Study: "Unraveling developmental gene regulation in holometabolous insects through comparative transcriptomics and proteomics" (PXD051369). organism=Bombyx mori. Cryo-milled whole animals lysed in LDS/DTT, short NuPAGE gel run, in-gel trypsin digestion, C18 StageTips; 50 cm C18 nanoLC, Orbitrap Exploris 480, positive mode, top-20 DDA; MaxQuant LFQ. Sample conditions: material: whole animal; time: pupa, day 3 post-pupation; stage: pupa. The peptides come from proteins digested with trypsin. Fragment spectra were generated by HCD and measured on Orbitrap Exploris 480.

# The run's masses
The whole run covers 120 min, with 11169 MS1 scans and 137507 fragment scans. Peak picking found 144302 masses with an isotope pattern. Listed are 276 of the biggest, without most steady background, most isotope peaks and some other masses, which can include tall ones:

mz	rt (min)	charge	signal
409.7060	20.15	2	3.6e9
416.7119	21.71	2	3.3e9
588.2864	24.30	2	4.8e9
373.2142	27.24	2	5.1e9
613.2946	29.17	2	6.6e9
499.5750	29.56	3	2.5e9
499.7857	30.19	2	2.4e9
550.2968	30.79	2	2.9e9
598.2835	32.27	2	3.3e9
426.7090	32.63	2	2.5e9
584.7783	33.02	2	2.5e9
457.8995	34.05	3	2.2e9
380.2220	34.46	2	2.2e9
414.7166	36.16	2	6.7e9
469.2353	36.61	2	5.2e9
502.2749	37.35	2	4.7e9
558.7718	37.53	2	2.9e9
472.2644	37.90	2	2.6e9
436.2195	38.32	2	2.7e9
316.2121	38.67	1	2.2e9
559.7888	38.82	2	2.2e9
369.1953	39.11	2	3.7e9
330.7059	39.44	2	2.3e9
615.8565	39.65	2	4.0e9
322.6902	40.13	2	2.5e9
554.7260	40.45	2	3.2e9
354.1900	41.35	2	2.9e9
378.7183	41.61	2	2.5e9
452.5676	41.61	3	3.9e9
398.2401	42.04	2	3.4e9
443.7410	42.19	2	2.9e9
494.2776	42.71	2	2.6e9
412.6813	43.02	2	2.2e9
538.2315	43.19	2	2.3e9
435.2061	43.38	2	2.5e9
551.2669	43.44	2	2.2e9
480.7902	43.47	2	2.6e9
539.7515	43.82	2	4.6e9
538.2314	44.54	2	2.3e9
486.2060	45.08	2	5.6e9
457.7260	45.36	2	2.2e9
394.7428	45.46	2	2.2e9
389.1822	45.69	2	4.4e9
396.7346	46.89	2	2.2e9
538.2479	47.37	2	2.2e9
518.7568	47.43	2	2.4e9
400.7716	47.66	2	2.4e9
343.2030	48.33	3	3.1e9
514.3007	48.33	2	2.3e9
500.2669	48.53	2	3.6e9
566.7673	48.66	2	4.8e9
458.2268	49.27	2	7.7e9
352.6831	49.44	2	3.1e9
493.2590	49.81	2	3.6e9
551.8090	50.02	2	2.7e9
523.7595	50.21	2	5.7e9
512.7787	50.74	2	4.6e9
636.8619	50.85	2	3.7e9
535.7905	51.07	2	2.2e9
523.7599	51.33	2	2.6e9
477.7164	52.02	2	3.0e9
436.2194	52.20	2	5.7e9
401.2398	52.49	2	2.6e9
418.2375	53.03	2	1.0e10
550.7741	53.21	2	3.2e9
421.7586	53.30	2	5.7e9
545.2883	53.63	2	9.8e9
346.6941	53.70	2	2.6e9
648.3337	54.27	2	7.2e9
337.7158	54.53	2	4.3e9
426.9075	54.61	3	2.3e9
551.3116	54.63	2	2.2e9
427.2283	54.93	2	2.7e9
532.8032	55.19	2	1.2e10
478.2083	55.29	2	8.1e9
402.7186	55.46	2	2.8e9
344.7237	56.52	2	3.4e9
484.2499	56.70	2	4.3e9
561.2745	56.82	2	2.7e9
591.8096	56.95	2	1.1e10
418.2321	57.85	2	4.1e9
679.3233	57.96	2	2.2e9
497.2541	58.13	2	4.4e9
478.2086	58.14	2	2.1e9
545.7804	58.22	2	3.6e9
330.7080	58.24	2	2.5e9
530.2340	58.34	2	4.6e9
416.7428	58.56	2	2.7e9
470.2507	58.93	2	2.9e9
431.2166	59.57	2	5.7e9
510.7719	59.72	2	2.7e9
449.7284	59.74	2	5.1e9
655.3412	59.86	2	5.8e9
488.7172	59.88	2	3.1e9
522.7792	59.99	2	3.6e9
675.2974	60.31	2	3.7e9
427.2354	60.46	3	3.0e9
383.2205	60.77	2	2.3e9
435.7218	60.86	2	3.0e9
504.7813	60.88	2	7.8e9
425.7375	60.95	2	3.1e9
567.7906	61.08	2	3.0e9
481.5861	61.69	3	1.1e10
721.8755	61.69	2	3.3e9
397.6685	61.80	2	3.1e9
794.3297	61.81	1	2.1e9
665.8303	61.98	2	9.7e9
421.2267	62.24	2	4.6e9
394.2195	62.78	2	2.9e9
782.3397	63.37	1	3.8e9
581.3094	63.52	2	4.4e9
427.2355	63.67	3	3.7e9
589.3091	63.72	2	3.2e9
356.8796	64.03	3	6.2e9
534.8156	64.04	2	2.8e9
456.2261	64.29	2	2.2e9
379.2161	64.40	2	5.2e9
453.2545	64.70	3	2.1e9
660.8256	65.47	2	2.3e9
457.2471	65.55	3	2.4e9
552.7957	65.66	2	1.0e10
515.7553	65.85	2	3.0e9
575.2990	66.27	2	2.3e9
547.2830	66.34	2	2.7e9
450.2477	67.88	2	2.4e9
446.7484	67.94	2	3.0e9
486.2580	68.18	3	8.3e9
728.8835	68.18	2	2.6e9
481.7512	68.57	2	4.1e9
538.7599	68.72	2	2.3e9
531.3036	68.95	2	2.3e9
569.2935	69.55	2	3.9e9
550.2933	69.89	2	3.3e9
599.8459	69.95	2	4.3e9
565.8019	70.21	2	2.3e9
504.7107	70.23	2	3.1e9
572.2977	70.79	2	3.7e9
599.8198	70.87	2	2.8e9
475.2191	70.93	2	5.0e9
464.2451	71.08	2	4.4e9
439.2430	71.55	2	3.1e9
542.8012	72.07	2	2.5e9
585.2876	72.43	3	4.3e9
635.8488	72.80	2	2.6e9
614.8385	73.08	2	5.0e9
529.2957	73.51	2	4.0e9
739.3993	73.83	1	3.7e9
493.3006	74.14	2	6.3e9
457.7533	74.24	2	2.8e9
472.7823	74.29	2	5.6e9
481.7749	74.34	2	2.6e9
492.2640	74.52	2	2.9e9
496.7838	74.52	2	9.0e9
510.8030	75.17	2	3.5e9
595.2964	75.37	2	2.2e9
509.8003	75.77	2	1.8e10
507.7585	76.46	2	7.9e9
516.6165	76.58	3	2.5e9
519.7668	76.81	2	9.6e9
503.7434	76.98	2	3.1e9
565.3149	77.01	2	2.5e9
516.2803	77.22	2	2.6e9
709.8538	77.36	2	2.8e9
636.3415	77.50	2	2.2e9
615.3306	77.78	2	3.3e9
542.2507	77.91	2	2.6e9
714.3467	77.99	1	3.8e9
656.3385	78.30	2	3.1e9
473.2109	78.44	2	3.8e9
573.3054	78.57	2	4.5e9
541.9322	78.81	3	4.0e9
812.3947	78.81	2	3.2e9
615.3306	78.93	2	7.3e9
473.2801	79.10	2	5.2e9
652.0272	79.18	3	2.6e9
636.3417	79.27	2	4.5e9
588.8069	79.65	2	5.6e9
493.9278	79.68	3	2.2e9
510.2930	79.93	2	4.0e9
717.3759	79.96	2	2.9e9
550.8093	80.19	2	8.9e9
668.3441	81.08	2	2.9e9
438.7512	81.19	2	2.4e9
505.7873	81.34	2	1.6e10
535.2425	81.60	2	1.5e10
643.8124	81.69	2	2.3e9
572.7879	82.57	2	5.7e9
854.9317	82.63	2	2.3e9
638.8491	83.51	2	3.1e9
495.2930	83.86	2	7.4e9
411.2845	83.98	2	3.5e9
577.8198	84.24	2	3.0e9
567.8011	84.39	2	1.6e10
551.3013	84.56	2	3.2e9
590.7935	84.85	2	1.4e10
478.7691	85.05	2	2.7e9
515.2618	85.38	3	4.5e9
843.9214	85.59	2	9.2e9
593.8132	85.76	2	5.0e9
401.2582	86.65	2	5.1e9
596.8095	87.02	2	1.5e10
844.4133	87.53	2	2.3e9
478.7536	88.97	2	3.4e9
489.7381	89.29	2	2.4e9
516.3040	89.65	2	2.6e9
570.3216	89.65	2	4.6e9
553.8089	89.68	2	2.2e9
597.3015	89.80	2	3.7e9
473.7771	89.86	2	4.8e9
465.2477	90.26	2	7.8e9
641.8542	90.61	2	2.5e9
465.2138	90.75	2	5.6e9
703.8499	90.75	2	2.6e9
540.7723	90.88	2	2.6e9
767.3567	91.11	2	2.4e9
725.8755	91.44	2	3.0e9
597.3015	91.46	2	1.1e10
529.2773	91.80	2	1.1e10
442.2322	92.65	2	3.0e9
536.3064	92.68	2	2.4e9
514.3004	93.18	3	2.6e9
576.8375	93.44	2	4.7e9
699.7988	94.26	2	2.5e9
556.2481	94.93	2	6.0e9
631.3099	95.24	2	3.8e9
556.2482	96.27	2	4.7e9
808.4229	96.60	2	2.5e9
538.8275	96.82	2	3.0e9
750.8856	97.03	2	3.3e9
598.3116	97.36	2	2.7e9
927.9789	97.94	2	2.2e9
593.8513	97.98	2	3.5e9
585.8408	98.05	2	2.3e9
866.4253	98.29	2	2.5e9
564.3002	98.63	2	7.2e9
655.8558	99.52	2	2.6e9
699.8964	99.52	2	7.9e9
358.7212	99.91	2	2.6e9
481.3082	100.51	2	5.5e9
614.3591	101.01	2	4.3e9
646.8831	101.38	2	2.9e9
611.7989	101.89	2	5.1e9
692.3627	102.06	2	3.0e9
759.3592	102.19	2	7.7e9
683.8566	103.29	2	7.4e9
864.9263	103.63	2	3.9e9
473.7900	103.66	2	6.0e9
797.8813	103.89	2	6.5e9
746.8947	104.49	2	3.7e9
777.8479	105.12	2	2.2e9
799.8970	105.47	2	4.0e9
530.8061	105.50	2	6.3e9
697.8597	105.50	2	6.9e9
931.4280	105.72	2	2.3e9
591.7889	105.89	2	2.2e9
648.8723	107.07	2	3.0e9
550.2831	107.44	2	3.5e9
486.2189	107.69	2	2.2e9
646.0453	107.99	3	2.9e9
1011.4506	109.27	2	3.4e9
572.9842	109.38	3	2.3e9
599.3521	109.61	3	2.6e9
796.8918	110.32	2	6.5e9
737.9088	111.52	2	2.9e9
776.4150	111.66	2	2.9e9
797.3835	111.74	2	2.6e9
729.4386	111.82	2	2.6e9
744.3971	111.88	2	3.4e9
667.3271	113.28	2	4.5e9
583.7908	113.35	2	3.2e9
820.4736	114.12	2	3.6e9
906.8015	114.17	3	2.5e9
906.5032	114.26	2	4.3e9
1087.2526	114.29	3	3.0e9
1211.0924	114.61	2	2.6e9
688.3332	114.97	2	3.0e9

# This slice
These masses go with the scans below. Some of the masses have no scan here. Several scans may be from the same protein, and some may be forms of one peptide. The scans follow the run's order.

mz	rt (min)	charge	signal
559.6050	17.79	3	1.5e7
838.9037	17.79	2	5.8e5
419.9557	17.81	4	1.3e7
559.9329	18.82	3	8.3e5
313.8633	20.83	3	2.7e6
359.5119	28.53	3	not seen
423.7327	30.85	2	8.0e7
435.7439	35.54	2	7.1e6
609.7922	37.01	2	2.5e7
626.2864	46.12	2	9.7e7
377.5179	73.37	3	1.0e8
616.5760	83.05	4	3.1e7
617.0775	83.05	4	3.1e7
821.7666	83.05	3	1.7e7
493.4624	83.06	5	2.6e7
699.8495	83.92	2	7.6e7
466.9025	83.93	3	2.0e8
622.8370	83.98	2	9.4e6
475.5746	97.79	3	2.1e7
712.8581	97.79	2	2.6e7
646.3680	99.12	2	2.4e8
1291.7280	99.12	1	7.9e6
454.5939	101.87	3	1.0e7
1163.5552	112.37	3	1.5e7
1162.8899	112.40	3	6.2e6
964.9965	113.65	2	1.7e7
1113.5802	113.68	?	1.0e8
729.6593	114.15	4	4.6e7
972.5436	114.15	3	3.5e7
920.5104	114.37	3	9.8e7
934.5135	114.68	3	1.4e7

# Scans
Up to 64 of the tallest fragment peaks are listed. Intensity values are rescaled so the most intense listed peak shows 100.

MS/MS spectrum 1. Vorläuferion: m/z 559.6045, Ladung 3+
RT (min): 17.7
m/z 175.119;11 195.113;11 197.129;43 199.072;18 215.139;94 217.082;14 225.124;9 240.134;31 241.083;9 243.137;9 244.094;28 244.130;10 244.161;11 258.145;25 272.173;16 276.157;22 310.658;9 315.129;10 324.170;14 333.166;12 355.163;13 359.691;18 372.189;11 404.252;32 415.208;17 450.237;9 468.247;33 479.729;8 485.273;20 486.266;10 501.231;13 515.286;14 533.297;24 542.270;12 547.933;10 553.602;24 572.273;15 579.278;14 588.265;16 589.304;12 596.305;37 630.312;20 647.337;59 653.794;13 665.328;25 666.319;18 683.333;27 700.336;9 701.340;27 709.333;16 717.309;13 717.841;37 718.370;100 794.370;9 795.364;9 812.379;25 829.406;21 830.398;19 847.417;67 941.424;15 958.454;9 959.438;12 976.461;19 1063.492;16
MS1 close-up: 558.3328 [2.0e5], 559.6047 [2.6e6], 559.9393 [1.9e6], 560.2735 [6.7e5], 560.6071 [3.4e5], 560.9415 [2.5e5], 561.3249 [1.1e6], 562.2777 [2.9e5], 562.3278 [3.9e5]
Putative peptide: EIKDQSEEANEKEK 99%
Source protein: Heat shock protein hsp20.4 (Hsp20.4, Q9GSB6)
Interpreted peaks: int. SE-H2O at 199.072, a2 at 215.139, int. SE at 217.082, b2-H2O at 225.124, b2 at 243.137, int. DQ at 244.094, int. KD at 244.130, y2-H2O at 258.145, y2 at 276.157, int. EAN at 315.129, y5²⁺ at 324.170, y6²⁺ at 359.691, int. KDQ at 372.189, y3 at 404.252, y7-H2O²⁺ at 415.208, b4-H2O at 468.247, y8-H2O²⁺ at 479.729, int. IKDQ at 485.273, int. NEKE at 501.231, y4-H2O at 515.286, y4 at 533.297, prec-H2O³⁺ at 553.602, b5-H2O at 596.305, y5-NH3 at 630.312, y5 at 647.337, y11²⁺ at 653.794, b6-H2O at 683.333, b6 at 701.340, y12-NH3²⁺ at 709.333, y12²⁺ at 717.841, y6 at 718.370, b7-H2O at 812.379, y7-H2O at 829.406, b7 at 830.398, y7 at 847.417, b8-H2O at 941.424, y8-H2O at 958.454, b8 at 959.438, y8 at 976.461, y9 at 1063.492

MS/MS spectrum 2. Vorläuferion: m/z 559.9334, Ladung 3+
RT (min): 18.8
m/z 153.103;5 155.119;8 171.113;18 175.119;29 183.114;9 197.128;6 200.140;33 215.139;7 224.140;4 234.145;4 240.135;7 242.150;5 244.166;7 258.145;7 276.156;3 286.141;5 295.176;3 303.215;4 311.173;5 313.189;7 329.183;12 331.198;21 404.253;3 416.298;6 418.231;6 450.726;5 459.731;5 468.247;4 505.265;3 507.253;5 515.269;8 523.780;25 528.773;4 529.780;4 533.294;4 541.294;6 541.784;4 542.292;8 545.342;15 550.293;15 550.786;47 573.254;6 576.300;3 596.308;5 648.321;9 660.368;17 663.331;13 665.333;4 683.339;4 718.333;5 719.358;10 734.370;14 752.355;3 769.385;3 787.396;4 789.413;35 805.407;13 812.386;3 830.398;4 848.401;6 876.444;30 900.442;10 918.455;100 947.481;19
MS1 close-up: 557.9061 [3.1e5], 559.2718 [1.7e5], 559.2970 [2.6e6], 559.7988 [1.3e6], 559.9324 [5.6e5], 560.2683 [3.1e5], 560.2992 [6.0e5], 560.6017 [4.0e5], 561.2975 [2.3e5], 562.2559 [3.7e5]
Relative to scan 1, this peptide measures about 0.99 Da heavier. The peaks in common include scan 1's b7, y2, y3 and y4. Shifted by that mass, divided by the ion's charge: scan 1's y5 to 648.321, y6 to 719.358, y7 to 848.401, y12²⁺ to 718.333.
Putative peptide: EIKDQSEEAN[+0.9840]EKEK 90%
Source protein: Heat shock protein hsp20.4 (Hsp20.4, Q9GSB6)
Interpreted peaks: a2 at 215.139, y2-H2O at 258.145, y2 at 276.156, y3 at 404.253, b4-H2O at 468.247, y4 at 533.294, b10²⁺ at 573.254, b5-H2O at 596.308, y5 at 648.321, b6-H2O at 683.339, y12²⁺ at 718.333, y6 at 719.358, b7-H2O at 812.386, b7 at 830.398, y7 at 848.401

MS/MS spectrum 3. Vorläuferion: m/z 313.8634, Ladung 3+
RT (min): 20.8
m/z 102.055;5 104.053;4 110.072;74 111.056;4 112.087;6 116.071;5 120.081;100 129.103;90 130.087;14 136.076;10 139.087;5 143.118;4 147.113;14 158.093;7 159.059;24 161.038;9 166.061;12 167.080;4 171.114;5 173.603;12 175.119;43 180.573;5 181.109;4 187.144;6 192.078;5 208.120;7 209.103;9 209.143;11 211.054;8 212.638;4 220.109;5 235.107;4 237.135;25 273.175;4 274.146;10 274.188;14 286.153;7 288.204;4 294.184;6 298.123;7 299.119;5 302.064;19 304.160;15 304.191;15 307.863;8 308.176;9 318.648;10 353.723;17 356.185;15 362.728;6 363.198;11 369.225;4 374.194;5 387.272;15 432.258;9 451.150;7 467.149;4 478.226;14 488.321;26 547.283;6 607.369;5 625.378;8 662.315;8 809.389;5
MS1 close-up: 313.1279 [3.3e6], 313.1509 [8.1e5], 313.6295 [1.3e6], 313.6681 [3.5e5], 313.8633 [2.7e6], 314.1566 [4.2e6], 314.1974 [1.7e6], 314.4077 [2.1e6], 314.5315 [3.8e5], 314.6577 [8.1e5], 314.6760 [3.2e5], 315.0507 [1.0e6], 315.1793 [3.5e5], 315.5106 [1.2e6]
Putative peptide: SKVHTLVR 99%
Source protein: Alpha-mannosidase (A0A8R2QWV3)
Interpreted peaks: imm H at 110.072, imm R-NH3 at 112.087, y1-NH3 at 158.093, y1 at 175.119, y2 at 274.188, y5-H2O²⁺ at 304.191, prec-H2O³⁺ at 307.863, y6-H2O²⁺ at 353.723, y6²⁺ at 362.728, y3 at 387.272, y4 at 488.321, y5-H2O at 607.369, y5 at 625.378

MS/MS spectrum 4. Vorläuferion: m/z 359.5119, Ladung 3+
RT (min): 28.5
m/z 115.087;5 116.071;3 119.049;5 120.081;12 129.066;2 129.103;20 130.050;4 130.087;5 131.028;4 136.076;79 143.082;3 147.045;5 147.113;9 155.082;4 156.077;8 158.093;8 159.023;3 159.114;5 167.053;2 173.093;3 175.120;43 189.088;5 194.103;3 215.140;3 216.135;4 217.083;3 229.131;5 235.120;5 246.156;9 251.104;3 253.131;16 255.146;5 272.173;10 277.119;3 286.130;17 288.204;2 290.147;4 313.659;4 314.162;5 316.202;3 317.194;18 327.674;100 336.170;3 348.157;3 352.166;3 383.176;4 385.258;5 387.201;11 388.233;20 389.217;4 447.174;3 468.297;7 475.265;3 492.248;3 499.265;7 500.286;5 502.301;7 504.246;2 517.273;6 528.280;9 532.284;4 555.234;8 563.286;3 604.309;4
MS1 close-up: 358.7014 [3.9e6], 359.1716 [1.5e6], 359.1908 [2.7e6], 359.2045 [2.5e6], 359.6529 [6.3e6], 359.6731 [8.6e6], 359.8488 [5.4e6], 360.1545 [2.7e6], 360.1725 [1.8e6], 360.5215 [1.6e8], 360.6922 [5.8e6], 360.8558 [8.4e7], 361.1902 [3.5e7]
Putative peptide: [+42.0106]-SSNFMPVPR 35%
Source protein: DDE Tnp4 domain-containing protein (A0A8R2M4G1), if the peptide is right
Interpreted peaks: imm F at 120.081, b1 at 130.050, y1-NH3 at 158.093, y1 at 175.120, a2 at 189.088, b2 at 217.083, y2-NH3 at 255.146, y2 at 272.173, y4 at 468.297

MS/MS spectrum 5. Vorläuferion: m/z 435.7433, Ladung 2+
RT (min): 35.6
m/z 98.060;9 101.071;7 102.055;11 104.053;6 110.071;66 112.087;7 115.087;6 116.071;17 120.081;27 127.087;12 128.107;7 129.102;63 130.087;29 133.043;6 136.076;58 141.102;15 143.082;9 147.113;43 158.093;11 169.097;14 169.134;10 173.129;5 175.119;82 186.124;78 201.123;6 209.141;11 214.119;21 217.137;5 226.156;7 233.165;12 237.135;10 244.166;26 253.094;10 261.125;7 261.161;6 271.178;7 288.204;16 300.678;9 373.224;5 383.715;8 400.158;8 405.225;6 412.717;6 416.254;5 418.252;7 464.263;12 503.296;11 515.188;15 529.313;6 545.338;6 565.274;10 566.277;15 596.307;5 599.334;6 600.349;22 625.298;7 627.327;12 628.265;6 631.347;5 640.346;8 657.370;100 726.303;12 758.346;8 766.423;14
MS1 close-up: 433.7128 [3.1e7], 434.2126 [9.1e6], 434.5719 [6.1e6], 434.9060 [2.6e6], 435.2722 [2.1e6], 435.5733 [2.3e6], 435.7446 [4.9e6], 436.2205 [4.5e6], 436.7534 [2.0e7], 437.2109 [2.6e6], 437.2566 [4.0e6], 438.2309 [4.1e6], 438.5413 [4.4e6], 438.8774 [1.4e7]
Putative peptide: NVGPSGAIR 95%
Source protein: Protein YIF1 (A0A8R2C5R8)
Interpreted peaks: imm R-NH3 at 112.087, y1-NH3 at 158.093, y1 at 175.119, a2 at 186.124, b2 at 214.119, y2-NH3 at 271.178, y2 at 288.204, y6²⁺ at 300.678, y5 at 503.296, b7-H2O at 565.274, y6 at 600.349, y7-NH3 at 640.346, y7 at 657.370

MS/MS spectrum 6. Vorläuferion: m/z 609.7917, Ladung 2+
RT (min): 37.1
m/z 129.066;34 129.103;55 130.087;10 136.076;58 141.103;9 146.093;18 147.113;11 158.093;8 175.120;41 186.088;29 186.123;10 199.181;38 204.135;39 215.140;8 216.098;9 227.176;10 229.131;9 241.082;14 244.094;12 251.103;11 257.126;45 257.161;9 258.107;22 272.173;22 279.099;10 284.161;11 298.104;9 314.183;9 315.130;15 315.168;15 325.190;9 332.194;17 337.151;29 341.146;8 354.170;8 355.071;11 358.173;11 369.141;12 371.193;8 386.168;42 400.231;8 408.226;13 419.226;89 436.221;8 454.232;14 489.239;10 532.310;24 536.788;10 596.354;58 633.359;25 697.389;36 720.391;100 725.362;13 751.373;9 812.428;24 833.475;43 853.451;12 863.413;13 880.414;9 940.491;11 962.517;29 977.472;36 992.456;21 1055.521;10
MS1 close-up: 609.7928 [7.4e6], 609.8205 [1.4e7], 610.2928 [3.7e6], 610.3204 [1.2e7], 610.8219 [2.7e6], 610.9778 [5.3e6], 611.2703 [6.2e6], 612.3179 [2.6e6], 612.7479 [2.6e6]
Putative peptide: YDQDTPVQPR 99%
Source protein: Protein YIF1 (A0A8R2C5R8)
Interpreted peaks: imm Y at 136.076, y1-NH3 at 158.093, y1 at 175.120, a2 at 251.103, y2 at 272.173, b2 at 279.099, int. PVQ at 325.190, y3 at 400.231, y5 at 596.354, y7 at 812.428, y8 at 940.491, y9 at 1055.521

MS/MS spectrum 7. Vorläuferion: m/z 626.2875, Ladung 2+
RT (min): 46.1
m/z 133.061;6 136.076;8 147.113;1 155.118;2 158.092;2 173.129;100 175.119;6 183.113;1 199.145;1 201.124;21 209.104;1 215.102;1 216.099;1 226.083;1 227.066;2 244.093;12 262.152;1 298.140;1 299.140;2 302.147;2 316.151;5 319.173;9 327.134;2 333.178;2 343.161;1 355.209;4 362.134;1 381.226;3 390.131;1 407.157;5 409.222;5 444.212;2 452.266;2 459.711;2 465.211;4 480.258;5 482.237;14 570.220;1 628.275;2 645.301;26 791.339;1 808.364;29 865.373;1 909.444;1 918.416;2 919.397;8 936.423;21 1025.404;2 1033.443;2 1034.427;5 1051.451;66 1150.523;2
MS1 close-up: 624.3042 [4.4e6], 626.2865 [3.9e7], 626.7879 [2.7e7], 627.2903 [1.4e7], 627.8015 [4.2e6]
Putative peptide: TVDQYYYGSR 99%
Source protein: Alpha-mannosidase (A0A8R2QWV3)
Interpreted peaks: imm Y at 136.076, y1-NH3 at 158.092, a2 at 173.129, y1 at 175.119, b2-H2O at 183.113, b2 at 201.124, int. VD at 215.102, int. DQ-CO at 216.099, int. DQ at 244.093, y2 at 262.152, b3-H2O at 298.140, int. YY-CO at 299.140, y3-NH3 at 302.147, b3 at 316.151, y3 at 319.173, int. YY at 327.134, int. VDQ at 343.161, int. DQY at 407.157, b4 at 444.212, y7-H2O²⁺ at 459.711, y4-NH3 at 465.211, y4 at 482.237, int. DQYY at 570.220, y5-NH3 at 628.275, y5 at 645.301, y6-NH3 at 791.339, y6 at 808.364, y7-H2O at 918.416, y7-NH3 at 919.397, y7 at 936.423, y8-H2O at 1033.443, y8-NH3 at 1034.427, y8 at 1051.451, y9 at 1150.523

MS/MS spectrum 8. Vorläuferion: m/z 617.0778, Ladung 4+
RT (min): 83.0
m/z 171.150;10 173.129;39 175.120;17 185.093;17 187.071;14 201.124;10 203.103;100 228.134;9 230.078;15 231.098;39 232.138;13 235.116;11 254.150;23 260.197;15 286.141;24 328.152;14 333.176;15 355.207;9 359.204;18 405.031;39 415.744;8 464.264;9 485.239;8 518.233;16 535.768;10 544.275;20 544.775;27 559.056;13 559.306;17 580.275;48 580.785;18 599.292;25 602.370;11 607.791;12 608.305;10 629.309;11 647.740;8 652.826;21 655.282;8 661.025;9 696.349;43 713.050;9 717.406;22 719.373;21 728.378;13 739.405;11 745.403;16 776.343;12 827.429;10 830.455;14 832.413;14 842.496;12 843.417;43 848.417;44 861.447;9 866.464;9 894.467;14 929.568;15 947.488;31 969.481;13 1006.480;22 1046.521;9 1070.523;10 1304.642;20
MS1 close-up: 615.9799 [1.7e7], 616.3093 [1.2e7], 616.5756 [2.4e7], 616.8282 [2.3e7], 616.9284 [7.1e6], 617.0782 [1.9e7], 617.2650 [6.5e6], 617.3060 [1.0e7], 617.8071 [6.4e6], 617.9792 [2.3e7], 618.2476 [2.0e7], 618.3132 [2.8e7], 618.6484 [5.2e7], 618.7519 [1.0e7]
Putative peptide: TEPGVLNVHIVPHTHDDVGWLK selected as M+2 98%
Source protein: Alpha-mannosidase (A0A8R2QWV3)
Interpreted peaks: a2 at 203.103, b2 at 231.098, int. PGV at 254.150, y2 at 260.197, b3 at 328.152, y6²⁺ at 359.204, int. LNVH at 464.264, y8²⁺ at 485.239, y9²⁺ at 535.768, y20⁴⁺ at 559.056, y20⁴⁺ M+1 at 559.306, y5 at 602.370, y11²⁺ at 652.826, y6 at 717.406, b14-NH3²⁺ at 739.405, y14²⁺ at 827.429, y7 at 832.413, b9 at 947.488, y8 at 969.481, y9 at 1070.523, y11 at 1304.642

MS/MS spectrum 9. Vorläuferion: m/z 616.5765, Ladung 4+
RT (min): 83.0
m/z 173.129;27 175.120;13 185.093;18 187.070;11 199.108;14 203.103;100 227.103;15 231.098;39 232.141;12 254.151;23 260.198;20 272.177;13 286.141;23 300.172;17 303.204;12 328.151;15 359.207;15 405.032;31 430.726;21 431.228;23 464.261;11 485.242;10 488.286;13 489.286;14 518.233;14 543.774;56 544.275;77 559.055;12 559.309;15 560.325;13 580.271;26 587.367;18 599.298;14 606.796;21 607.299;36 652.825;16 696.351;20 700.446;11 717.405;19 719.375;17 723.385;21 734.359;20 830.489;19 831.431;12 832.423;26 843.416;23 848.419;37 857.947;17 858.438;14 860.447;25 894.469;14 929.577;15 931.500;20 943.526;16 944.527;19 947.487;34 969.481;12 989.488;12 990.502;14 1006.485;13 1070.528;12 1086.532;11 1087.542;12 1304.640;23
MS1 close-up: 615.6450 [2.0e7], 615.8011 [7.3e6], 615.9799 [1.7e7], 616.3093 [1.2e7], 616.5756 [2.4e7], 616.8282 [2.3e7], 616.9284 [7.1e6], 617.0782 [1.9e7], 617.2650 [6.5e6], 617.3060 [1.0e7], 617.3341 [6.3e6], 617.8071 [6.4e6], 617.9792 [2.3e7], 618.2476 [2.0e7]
Putative peptide: TEPGVLNVHIVPHTHDDVGWLK 90%
Source protein: Alpha-mannosidase (A0A8R2QWV3)
Interpreted peaks: a2 at 203.103, b2 at 231.098, int. PGV at 254.151, y2 at 260.198, b3 at 328.151, int. LNVH at 464.261, y8²⁺ at 485.242, y20⁴⁺ at 559.055, y20⁴⁺ M+1 at 559.309, y11²⁺ at 652.825, y7 at 832.423, y8 at 969.481, y9 at 1070.528, y11 at 1304.640

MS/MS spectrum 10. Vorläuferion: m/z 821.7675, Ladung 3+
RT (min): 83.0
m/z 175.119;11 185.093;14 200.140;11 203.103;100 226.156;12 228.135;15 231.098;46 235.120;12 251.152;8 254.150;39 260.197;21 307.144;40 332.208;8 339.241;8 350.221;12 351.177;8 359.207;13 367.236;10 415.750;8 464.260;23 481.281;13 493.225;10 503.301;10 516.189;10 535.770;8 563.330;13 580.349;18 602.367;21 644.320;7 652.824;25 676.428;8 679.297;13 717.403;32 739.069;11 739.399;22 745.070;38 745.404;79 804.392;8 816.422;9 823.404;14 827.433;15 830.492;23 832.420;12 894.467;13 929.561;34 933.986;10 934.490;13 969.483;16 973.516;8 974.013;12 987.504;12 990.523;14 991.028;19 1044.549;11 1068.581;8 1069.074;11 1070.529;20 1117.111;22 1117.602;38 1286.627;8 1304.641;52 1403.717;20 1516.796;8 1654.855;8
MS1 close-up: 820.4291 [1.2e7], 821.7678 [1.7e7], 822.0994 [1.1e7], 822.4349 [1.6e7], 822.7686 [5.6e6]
The same neutral mass as scan 9, at another charge and at about the same time. The peaks in common include scan 9's b2, y2, y7, y8, y9, y11 and y11²⁺.
Putative peptide: TEPGVLNVHIVPHTHDDVGWLK 99%
Source protein: Alpha-mannosidase (A0A8R2QWV3)
Interpreted peaks: int. LN-CO at 200.140, a2 at 203.103, int. LN at 228.135, b2 at 231.098, int. PH at 235.120, int. HI at 251.152, int. PGV at 254.150, y2 at 260.197, int. VHI at 350.221, int. NVH at 351.177, y6²⁺ at 359.207, int. PGVL at 367.236, int. LNVH at 464.260, int. PGVLN at 481.281, y4 at 503.301, y9²⁺ at 535.770, int. PGVLNV at 580.349, y5 at 602.367, y11-NH3²⁺ at 644.320, y11²⁺ at 652.824, y6 at 717.403, b14-NH3²⁺ at 739.399, y20³⁺ at 745.070, y20³⁺ M+1 at 745.404, y14²⁺ at 827.433, y7 at 832.420, y16²⁺ at 933.986, y16²⁺ M+1 at 934.490, y8 at 969.483, y17²⁺ at 990.523, y17²⁺ M+1 at 991.028, y19²⁺ at 1068.581, y19²⁺ M+1 at 1069.074, y9 at 1070.529, y20²⁺ at 1117.111, y11-H2O at 1286.627, y11 at 1304.641, y12 at 1403.717, y13 at 1516.796

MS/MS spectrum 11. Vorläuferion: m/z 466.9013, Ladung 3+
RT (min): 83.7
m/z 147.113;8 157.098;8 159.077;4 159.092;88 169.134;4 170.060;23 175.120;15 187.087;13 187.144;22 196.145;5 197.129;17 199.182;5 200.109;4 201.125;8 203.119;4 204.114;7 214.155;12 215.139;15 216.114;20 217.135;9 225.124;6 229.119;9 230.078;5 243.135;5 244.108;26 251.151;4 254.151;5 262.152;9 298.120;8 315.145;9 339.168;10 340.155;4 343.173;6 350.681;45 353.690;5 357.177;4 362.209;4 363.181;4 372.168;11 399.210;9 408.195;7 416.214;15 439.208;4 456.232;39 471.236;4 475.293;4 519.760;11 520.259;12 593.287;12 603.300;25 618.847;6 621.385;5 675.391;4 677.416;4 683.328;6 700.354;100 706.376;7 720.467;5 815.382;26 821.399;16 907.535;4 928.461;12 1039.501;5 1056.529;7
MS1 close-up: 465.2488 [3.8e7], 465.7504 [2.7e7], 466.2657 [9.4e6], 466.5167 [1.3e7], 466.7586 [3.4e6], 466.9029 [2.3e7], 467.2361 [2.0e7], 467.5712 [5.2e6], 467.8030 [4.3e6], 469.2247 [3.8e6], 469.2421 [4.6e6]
Putative peptide: VGWQIDPFGHSR 99%
Source protein: Alpha-mannosidase (A0A8R2QWV3)
Interpreted peaks: b2 at 157.098, imm W at 159.092, y1 at 175.120, y3²⁺ at 200.109, int. ID-CO at 201.125, int. GW-CO at 216.114, int. ID at 229.119, int. GW at 244.108, y2 at 262.152, int. WQ at 315.145, b3 at 343.173, y6²⁺ at 350.681, int. QID at 357.177, int. GWQ at 372.168, y3 at 399.210, y7²⁺ at 408.195, y4-NH3 at 439.208, y4 at 456.232, b4 at 471.236, y9-H2O²⁺ at 519.760, y9-H2O²⁺ M+1 at 520.259, y5 at 603.300, y6-NH3 at 683.328, y6 at 700.354, y7 at 815.382, y8 at 928.461, y9-NH3 at 1039.501, y9 at 1056.529

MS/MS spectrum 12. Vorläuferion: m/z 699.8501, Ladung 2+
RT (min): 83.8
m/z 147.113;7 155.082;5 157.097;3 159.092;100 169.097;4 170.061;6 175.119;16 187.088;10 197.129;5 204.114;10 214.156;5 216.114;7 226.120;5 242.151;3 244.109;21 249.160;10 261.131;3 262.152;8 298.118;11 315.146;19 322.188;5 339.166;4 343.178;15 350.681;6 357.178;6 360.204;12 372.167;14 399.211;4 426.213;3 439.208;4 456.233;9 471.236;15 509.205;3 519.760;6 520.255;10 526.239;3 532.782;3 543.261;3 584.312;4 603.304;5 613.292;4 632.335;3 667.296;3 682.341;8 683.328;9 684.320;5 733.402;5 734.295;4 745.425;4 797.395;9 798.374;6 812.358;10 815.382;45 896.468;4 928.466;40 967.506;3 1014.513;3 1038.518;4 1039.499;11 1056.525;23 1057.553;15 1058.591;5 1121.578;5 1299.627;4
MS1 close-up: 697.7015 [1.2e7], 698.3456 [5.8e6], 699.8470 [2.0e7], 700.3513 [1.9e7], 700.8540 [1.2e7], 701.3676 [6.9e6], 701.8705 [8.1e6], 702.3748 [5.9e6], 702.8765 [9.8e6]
Same neutral mass as scan 11, in a different charge state and at about the same time. The peaks in common include scan 11's y2, y3, y4, y5, y6²⁺, y7, y8 and y9.
Putative peptide: VGWQIDPFGHSR 99%
Source protein: Alpha-mannosidase (A0A8R2QWV3)
Interpreted peaks: b2 at 157.097, imm W at 159.092, y1 at 175.119, int. QI-CO at 214.156, int. GW-CO at 216.114, int. QI at 242.151, int. GW at 244.109, y2 at 262.152, int. WQ at 315.146, b3 at 343.178, y6²⁺ at 350.681, int. QID at 357.178, int. GWQ at 372.167, y3 at 399.211, y4-NH3 at 439.208, y4 at 456.233, b4 at 471.236, y9-H2O²⁺ at 519.760, y9-NH3²⁺ at 520.255, int. PFGHS at 526.239, int. WQID at 543.261, y5 at 603.304, y10-NH3²⁺ at 613.292, y6-H2O at 682.341, y6-NH3 at 683.328, y7 at 815.382, y8 at 928.466, y9-H2O at 1038.518, y9-NH3 at 1039.499, y9 at 1056.525, y11 at 1299.627

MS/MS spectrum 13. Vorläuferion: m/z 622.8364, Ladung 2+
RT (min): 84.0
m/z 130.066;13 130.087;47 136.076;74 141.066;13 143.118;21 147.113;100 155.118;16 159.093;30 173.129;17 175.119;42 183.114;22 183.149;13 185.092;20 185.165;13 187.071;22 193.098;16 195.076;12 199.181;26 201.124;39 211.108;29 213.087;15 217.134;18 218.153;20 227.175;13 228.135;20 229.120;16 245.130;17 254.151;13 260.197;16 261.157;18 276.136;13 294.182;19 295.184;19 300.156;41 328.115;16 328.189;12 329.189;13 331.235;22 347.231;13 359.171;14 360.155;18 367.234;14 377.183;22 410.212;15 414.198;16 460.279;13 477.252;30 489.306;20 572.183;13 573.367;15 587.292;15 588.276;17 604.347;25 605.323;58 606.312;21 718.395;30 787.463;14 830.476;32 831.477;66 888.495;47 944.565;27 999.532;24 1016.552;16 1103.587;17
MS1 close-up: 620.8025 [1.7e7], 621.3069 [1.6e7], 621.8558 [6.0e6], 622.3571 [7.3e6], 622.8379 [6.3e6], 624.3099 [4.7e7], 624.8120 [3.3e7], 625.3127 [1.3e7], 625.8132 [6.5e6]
Putative peptide: unassigned

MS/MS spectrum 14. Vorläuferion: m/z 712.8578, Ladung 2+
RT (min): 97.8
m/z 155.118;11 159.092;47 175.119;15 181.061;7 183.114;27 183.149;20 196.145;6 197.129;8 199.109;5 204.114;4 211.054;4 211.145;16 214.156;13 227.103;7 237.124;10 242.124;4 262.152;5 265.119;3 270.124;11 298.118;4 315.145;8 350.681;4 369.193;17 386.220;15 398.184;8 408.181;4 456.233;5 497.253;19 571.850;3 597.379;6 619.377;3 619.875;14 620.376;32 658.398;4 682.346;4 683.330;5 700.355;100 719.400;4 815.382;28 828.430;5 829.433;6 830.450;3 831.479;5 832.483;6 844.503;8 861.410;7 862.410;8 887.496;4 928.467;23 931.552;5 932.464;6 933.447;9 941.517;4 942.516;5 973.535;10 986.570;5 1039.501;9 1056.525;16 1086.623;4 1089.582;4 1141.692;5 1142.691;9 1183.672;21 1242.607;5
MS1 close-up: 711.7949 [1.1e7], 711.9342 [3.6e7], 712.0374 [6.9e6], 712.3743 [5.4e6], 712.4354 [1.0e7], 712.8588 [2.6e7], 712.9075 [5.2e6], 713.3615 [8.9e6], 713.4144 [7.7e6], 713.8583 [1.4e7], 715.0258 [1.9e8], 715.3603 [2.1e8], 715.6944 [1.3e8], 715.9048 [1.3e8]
Against scan 12, this peptide measures about 26.02 Da heavier. Recurring here: scan 12's y1, y2, y4, y6²⁺, y7, y8 and y9. Moved by the same mass: that scan's b2 to 183.114, b3 to 369.193, b4 to 497.253.
Putative peptide: [+26.0157]-VGWQIDPFGHSR 90%
Source protein: Alpha-mannosidase (A0A8R2QWV3)
Interpreted peaks: a2 at 155.118, imm W at 159.092, y1 at 175.119, b2 at 183.114, y2 at 262.152, int. WQ at 315.145, y6²⁺ at 350.681, b3 at 369.193, y4 at 456.233, b4 at 497.253, y6-H2O at 682.346, y6-NH3 at 683.330, y6 at 700.355, y7 at 815.382, y8 at 928.467, y9-NH3 at 1039.501, y9 at 1056.525, y10 at 1242.607

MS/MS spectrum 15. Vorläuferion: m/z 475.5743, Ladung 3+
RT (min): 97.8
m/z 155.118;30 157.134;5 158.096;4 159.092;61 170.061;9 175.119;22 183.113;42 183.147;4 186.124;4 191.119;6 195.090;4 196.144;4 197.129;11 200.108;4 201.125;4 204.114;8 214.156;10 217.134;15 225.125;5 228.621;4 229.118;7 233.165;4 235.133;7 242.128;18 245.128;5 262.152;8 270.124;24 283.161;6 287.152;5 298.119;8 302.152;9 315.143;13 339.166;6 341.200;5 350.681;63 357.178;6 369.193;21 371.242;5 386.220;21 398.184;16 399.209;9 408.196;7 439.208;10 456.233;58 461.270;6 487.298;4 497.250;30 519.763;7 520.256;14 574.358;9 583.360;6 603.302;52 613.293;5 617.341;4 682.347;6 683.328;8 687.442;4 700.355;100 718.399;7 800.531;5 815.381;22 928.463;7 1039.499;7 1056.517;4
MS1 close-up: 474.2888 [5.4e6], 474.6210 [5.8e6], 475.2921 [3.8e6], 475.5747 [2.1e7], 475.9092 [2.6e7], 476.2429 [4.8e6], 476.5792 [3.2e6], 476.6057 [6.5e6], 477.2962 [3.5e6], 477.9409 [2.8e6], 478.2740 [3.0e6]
The same neutral mass as scan 14, at another charge and at about the same time. The peaks in common include scan 14's y1, y2, y4, y6, y6²⁺, y7, y8 and y9.
Putative peptide: [+26.0157]-VGWQIDPFGHSR 90%
Source protein: Alpha-mannosidase (A0A8R2QWV3)
Interpreted peaks: a2 at 155.118, imm W at 159.092, y1 at 175.119, b2 at 183.113, y3²⁺ at 200.108, int. ID-CO at 201.125, y4²⁺ at 228.621, int. ID at 229.118, y2-NH3 at 245.128, y2 at 262.152, int. WQ-CO at 287.152, y5²⁺ at 302.152, int. WQ at 315.143, a3 at 341.200, y6²⁺ at 350.681, int. QID at 357.178, b3 at 369.193, y3 at 399.209, y7²⁺ at 408.196, y4-NH3 at 439.208, y4 at 456.233, b4 at 497.250, y9-H2O²⁺ at 519.763, y9-NH3²⁺ at 520.256, y5 at 603.302, y10-NH3²⁺ at 613.293, y6-H2O at 682.347, y6-NH3 at 683.328, y6 at 700.355, y7 at 815.381, y8 at 928.463, y9-NH3 at 1039.499, y9 at 1056.517

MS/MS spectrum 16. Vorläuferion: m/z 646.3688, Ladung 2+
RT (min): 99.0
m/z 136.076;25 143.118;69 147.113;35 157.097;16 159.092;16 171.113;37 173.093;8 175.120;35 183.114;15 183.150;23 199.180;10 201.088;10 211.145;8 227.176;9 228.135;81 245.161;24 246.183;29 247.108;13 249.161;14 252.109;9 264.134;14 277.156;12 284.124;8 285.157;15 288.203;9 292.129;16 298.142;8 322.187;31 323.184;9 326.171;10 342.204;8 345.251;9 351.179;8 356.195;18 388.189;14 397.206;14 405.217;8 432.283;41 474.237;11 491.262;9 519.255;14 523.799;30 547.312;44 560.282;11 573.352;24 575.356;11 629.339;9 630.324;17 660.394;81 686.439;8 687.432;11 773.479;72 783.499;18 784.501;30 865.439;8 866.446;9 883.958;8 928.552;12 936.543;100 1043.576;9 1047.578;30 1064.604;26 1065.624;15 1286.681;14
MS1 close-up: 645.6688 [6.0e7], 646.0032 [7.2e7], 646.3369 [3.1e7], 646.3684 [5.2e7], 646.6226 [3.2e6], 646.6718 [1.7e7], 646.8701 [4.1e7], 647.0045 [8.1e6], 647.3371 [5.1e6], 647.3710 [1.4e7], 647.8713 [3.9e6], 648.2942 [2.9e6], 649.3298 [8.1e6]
Putative peptide: AGVQYILDSVVK 99%
Source protein: Alpha-mannosidase (A0A8R2QWV3)
Interpreted peaks: imm Y at 136.076, y1 at 147.113, int. GV at 157.097, int. IL-CO at 199.180, int. IL at 227.176, b3 at 228.135, y2 at 246.183, int. YI-CO at 249.161, int. QY-CO at 264.134, int. YI at 277.156, int. GVQ at 285.157, int. QY at 292.129, y6-NH3²⁺ at 322.187, int. ILD at 342.204, y3 at 345.251, b4 at 356.195, int. QYI at 405.217, y4 at 432.283, a5 at 491.262, b5 at 519.255, y9-H2O²⁺ at 523.799, y5 at 547.312, y6 at 660.394, y7 at 773.479, y8 at 936.543, y9-NH3 at 1047.578, y9 at 1064.604

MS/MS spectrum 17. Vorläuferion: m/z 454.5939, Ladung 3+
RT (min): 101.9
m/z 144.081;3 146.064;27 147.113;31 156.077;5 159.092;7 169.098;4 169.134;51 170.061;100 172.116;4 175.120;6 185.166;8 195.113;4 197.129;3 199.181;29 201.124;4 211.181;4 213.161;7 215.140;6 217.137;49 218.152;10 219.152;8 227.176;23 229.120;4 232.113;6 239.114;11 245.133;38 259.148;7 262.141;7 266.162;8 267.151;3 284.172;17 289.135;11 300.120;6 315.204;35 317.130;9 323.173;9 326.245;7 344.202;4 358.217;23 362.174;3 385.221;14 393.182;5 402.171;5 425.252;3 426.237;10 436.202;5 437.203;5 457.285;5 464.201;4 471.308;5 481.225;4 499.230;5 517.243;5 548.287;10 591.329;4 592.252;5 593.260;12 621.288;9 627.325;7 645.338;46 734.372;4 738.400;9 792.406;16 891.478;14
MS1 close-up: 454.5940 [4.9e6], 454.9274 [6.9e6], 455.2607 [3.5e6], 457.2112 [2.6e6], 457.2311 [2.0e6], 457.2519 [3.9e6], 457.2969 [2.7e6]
Putative peptide: LMLIVFPYTHK 99%
Source protein: Protein YIF1 (A0A8R2C5R8)
Interpreted peaks: y1 at 147.113, a2 at 217.137, b2 at 245.133, y2-H2O at 266.162, y2 at 284.172, y5²⁺ at 323.173, int. LIV at 326.245, b3 at 358.217, int. PYT at 362.174, y3 at 385.221, int. MLIV at 457.285, int. PYTH at 499.230, y4 at 548.287, y5-H2O at 627.325, y5 at 645.338, y6 at 792.406, y7 at 891.478

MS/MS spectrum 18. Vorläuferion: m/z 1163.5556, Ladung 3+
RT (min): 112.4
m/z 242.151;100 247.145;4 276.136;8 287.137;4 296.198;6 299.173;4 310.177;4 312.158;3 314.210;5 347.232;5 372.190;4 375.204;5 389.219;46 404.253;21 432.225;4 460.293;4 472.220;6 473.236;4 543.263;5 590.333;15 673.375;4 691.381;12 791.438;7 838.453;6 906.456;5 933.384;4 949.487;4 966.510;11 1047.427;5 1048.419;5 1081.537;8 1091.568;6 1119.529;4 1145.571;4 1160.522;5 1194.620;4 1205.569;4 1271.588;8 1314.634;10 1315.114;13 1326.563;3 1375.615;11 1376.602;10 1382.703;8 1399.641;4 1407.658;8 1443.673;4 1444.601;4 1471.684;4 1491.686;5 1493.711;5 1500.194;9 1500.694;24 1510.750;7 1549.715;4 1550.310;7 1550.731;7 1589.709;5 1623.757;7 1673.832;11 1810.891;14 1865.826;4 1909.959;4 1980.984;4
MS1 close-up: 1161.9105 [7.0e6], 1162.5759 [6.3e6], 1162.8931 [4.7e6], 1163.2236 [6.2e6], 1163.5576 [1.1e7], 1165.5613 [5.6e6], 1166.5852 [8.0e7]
Putative peptide: LQFVGGAWSMNDEAAVHYQSTIDQFTWGLSK selected as M+2 95%
Source protein: Alpha-mannosidase (A0A8R2QWV3)
Interpreted peaks: b2 at 242.151, int. FV at 247.145, int. QF at 276.136, y3 at 347.232, b3-NH3 at 372.190, int. QFV at 375.204, b3 at 389.219, y4 at 404.253, int. QFVG at 432.225, y5 at 590.333, b7 at 673.375, y6 at 691.381, y7 at 838.453, y8-NH3 at 949.487, y8 at 966.510, y9 at 1081.537, y10 at 1194.620, y21²⁺ at 1205.569, y12 at 1382.703, y24²⁺ at 1407.658, y26²⁺ at 1471.684, y27-NH3²⁺ at 1491.686, y27²⁺ at 1500.194, y27²⁺ M+1 at 1500.694, y13 at 1510.750, y28²⁺ at 1549.715, y14 at 1673.832, y15 at 1810.891, y16 at 1909.959, y17 at 1980.984

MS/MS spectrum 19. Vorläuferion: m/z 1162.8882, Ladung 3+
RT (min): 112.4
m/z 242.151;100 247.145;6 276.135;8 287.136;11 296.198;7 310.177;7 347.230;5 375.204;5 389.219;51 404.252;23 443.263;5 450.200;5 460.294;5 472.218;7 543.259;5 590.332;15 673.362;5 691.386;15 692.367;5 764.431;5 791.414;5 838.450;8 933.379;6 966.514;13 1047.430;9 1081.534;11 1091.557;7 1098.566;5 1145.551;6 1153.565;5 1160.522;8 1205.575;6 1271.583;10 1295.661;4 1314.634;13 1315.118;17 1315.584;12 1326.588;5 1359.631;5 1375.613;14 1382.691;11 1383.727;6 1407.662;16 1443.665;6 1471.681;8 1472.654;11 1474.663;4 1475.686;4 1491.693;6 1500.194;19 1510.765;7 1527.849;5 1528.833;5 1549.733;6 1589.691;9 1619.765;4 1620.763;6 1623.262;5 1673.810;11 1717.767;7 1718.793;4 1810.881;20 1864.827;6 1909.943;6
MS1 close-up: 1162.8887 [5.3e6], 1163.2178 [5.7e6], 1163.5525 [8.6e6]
Putative peptide: LQFVGGAWSMNDEAAVHYQSTIDQFTWGLSK 99%
Source protein: Alpha-mannosidase (A0A8R2QWV3)
Interpreted peaks: b2 at 242.151, int. FV at 247.145, int. QF at 276.135, y3 at 347.230, int. QFV at 375.204, b3 at 389.219, y4 at 404.252, y5 at 590.332, b7 at 673.362, y6 at 691.386, y7 at 838.450, y8 at 966.514, y9 at 1081.534, y21²⁺ at 1205.575, y11 at 1295.661, y12 at 1382.691, y24²⁺ at 1407.662, y26²⁺ at 1471.681, y27-NH3²⁺ at 1491.693, y27²⁺ at 1500.194, y13 at 1510.765, y28²⁺ at 1549.733, y29²⁺ at 1623.262, y14 at 1673.810, y15 at 1810.881, y16 at 1909.943

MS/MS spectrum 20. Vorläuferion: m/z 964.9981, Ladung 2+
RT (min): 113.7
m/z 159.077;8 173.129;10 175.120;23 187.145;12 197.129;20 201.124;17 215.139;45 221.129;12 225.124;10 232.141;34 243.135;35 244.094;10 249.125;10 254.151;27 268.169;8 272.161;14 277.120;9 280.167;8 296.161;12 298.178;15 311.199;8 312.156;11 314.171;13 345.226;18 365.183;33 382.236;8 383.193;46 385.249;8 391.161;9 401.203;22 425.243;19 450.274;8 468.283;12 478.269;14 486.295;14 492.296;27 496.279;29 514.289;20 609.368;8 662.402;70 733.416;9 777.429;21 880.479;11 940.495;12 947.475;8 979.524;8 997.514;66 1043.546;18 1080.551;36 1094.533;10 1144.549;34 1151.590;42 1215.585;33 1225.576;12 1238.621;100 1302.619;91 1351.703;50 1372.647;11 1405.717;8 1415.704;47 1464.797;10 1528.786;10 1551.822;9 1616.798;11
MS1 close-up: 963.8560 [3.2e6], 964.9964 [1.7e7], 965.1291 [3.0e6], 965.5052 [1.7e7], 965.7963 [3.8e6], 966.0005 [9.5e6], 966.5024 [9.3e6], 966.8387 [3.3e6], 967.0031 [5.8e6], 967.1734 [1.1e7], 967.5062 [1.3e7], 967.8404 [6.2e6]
Putative peptide: ELASLLSAM[+15.9949]GYDGLFLGR 99%
Source protein: Alpha-mannosidase (A0A8R2QWV3)
Interpreted peaks: int. AS at 159.077, int. SL-CO at 173.129, y1 at 175.120, int. SL at 201.124, a2 at 215.139, b2-H2O at 225.124, y2 at 232.141, b2 at 243.135, int. LAS-H2O at 254.151, int. LAS at 272.161, b3-H2O at 296.161, b3 at 314.171, y3 at 345.226, b4-H2O at 383.193, b4 at 401.203, a5 at 486.295, y4 at 492.296, b5-H2O at 496.279, b5 at 514.289, b6-H2O at 609.368, y6 at 662.402, y7 at 777.429, y8 at 940.495, y9 at 997.514, y10-CH4SO at 1080.551, y10 at 1144.549, y11-CH4SO at 1151.590, y11 at 1215.585, y12-CH4SO at 1238.621, y12 at 1302.619, y13-CH4SO at 1351.703, y13 at 1415.704, y14-CH4SO at 1464.797, y14 at 1528.786, y15-CH4SO at 1551.822

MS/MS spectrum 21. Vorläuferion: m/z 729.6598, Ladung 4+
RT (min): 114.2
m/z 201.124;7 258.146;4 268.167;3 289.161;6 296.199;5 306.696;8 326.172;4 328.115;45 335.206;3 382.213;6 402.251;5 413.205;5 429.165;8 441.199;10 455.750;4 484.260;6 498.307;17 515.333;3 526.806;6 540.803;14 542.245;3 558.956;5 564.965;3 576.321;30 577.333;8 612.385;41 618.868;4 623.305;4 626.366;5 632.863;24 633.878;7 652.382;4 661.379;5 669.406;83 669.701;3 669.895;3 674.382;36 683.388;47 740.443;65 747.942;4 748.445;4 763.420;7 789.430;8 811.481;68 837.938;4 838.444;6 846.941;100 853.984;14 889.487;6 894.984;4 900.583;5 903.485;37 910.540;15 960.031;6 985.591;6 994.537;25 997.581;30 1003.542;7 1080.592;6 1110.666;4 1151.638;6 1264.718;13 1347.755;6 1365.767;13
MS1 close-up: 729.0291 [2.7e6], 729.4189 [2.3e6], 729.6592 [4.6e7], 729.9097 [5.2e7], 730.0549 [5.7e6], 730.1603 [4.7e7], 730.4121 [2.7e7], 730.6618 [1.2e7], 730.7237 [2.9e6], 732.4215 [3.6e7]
Putative peptide: RLLDQHFGLALTPDDLLSVAAGPLLNR 99%
Source protein: Heat shock protein hsp20.4 (Hsp20.4, Q9GSB6)
Interpreted peaks: int. LS at 201.124, int. SVA at 258.146, int. GPL at 268.167, y2 at 289.161, y5²⁺ at 306.696, int. PDD at 328.115, y6²⁺ at 335.206, b6²⁺ at 382.213, y3 at 402.251, int. TPDD at 429.165, int. PDDL at 441.199, b7²⁺ at 455.750, b8²⁺ at 484.260, b4 at 498.307, y4 at 515.333, b9²⁺ at 540.803, b15³⁺ at 564.965, b10²⁺ at 576.321, y5 at 612.385, b5 at 626.366, b11²⁺ at 632.863, y6-NH3 at 652.382, y13-NH3²⁺ at 661.379, y6 at 669.406, y13²⁺ at 669.895, b12-H2O²⁺ at 674.382, b12²⁺ at 683.388, y7 at 740.443, b6 at 763.420, b14²⁺ at 789.430, y8 at 811.481, b15-H2O²⁺ at 837.938, b15-H2O²⁺ M+1 at 838.444, b15²⁺ at 846.941, b16²⁺ at 903.485, y9 at 910.540, b17²⁺ at 960.031, b18-H2O²⁺ at 994.537, y10 at 997.581, b18²⁺ at 1003.542, b9 at 1080.592, y11 at 1110.666, b10 at 1151.638, b11 at 1264.718, b12-H2O at 1347.755, b12 at 1365.767

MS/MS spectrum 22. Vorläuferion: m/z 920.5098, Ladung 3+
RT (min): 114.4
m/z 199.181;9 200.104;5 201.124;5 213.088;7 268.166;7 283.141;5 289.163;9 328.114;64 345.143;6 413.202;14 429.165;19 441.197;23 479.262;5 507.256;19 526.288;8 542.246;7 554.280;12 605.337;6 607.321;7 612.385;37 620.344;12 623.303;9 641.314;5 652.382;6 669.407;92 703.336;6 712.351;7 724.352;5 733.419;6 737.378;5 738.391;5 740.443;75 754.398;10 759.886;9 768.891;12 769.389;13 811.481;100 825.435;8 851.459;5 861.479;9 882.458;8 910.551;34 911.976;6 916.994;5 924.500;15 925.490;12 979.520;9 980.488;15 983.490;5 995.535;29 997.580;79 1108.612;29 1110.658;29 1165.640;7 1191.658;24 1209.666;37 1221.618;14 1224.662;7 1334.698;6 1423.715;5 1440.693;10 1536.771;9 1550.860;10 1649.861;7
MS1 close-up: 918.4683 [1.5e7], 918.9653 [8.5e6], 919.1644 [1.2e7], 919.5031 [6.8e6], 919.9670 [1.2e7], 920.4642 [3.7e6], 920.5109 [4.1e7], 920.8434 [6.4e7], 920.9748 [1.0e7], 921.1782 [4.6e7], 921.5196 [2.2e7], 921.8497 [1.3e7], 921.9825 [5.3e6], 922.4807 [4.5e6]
Compared with scan 21, this peptide measures about 156.10 Da lighter. Shared peaks include scan 21's y2, y5, y6, y7, y8, y9, y10 and y11. Shifted by that mass: scan 21's b6 to 607.321 (b5 here), b9 to 924.500 (b8 here), b10 to 995.535 (b9 here), b11 to 1108.612 (b10 here), b12 to 1209.666 (b11 here).
Putative peptide: LLDQHFGLALTPDDLLSVAAGPLLNR 98%
Source protein: Heat shock protein hsp20.4 (Hsp20.4, Q9GSB6)
Interpreted peaks: a2 at 199.181, int. AAG at 200.104, int. LS at 201.124, int. PD at 213.088, int. GPL at 268.166, y2 at 289.163, int. PDD at 328.114, int. TPDD at 429.165, int. PDDL at 441.197, int. PDDLL at 554.280, b11²⁺ at 605.337, b5 at 607.321, y5 at 612.385, int. PDDLLS at 641.314, y6-NH3 at 652.382, y6 at 669.407, y7 at 740.443, b6 at 754.398, b14-H2O²⁺ at 759.886, b14²⁺ at 768.891, b14²⁺ M+1 at 769.389, y8 at 811.481, b15²⁺ at 825.435, y9 at 910.551, b8 at 924.500, b17²⁺ at 925.490, b9 at 995.535, y10 at 997.580, b10 at 1108.612, y11 at 1110.658, b11-H2O at 1191.658, b11 at 1209.666, b14 at 1536.771, y15 at 1550.860, b15 at 1649.861

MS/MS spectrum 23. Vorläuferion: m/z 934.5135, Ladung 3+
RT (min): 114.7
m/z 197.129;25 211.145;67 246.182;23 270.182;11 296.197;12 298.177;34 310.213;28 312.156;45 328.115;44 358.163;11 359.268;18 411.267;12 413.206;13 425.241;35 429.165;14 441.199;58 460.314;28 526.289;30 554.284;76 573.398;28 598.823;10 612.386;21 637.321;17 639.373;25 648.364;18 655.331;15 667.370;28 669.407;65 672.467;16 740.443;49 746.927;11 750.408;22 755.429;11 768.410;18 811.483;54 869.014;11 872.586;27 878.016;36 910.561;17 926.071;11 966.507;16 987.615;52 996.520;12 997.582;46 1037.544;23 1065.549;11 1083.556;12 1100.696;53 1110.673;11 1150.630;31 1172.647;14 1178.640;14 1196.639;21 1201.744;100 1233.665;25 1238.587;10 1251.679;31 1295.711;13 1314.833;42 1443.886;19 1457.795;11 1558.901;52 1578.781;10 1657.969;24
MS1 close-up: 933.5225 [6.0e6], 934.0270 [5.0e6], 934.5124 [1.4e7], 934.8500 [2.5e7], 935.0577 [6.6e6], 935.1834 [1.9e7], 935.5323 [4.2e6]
Putative peptide: no reliable match

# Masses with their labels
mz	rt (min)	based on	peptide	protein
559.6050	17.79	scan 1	EIKDQSEEANEKEK	Hsp20.4
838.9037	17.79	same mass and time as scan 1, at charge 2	EIKDQSEEANEKEK	Hsp20.4
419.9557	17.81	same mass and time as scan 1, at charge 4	EIKDQSEEANEKEK	Hsp20.4
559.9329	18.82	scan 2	EIKDQSEEAN[+0.9840]EKEK	Hsp20.4
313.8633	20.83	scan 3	SKVHTLVR	Alpha-mannosidase (A0A8R2QWV3)
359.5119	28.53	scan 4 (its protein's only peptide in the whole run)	[+42.0106]-SSNFMPVPR (only a guess)	DDE Tnp4 domain-containing protein (A0A8R2M4G1), if the peptide is right (rests on one peptide)
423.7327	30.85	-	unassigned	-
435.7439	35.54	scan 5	NVGPSGAIR	Protein YIF1 (A0A8R2C5R8)
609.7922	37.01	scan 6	YDQDTPVQPR	Protein YIF1 (A0A8R2C5R8)
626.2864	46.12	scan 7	TVDQYYYGSR	Alpha-mannosidase (A0A8R2QWV3)
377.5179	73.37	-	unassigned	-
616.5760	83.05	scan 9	TEPGVLNVHIVPHTHDDVGWLK	Alpha-mannosidase (A0A8R2QWV3)
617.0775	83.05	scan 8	TEPGVLNVHIVPHTHDDVGWLK selected as M+2	Alpha-mannosidase (A0A8R2QWV3)
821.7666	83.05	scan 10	TEPGVLNVHIVPHTHDDVGWLK	Alpha-mannosidase (A0A8R2QWV3)
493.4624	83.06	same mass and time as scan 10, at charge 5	TEPGVLNVHIVPHTHDDVGWLK	Alpha-mannosidase (A0A8R2QWV3)
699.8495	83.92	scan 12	VGWQIDPFGHSR	Alpha-mannosidase (A0A8R2QWV3)
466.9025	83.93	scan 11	VGWQIDPFGHSR	Alpha-mannosidase (A0A8R2QWV3)
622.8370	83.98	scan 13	unassigned	-
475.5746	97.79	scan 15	[+26.0157]-VGWQIDPFGHSR	Alpha-mannosidase (A0A8R2QWV3)
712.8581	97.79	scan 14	[+26.0157]-VGWQIDPFGHSR	Alpha-mannosidase (A0A8R2QWV3)
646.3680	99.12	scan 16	AGVQYILDSVVK	Alpha-mannosidase (A0A8R2QWV3)
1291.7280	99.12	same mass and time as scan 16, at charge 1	AGVQYILDSVVK	Alpha-mannosidase (A0A8R2QWV3)
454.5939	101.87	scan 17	LMLIVFPYTHK	Protein YIF1 (A0A8R2C5R8)
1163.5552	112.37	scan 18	LQFVGGAWSMNDEAAVHYQSTIDQFTWGLSK selected as M+2	Alpha-mannosidase (A0A8R2QWV3)
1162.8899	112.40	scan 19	LQFVGGAWSMNDEAAVHYQSTIDQFTWGLSK	Alpha-mannosidase (A0A8R2QWV3)
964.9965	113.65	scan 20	ELASLLSAM[+15.9949]GYDGLFLGR	Alpha-mannosidase (A0A8R2QWV3)
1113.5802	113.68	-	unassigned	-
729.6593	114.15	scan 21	RLLDQHFGLALTPDDLLSVAAGPLLNR	Hsp20.4
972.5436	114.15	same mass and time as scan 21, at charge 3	RLLDQHFGLALTPDDLLSVAAGPLLNR	Hsp20.4
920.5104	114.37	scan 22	LLDQHFGLALTPDDLLSVAAGPLLNR	Hsp20.4
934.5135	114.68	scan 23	unassigned	-

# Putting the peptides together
- Scans 1, 2, 21 and 22: 3 peptides of Heat shock protein hsp20.4 (Hsp20.4, Q9GSB6). These scans cover residues 18-44 and 168-181 of its 181 residues.
- Scans 3, 7, 8, 9, 10, 11, 12, 14, 15, 16, 18, 19 and 20: 7 peptides of Alpha-mannosidase (A0A8R2QWV3). These scans cover residues 45-76, 82-93, 124-131, 135-165 and 178-207 of its 1035 residues.
- Scans 5, 6 and 17: 3 peptides of Protein YIF1 (A0A8R2C5R8). These scans cover residues 8-16, 147-157 and 163-172 of its 368 residues.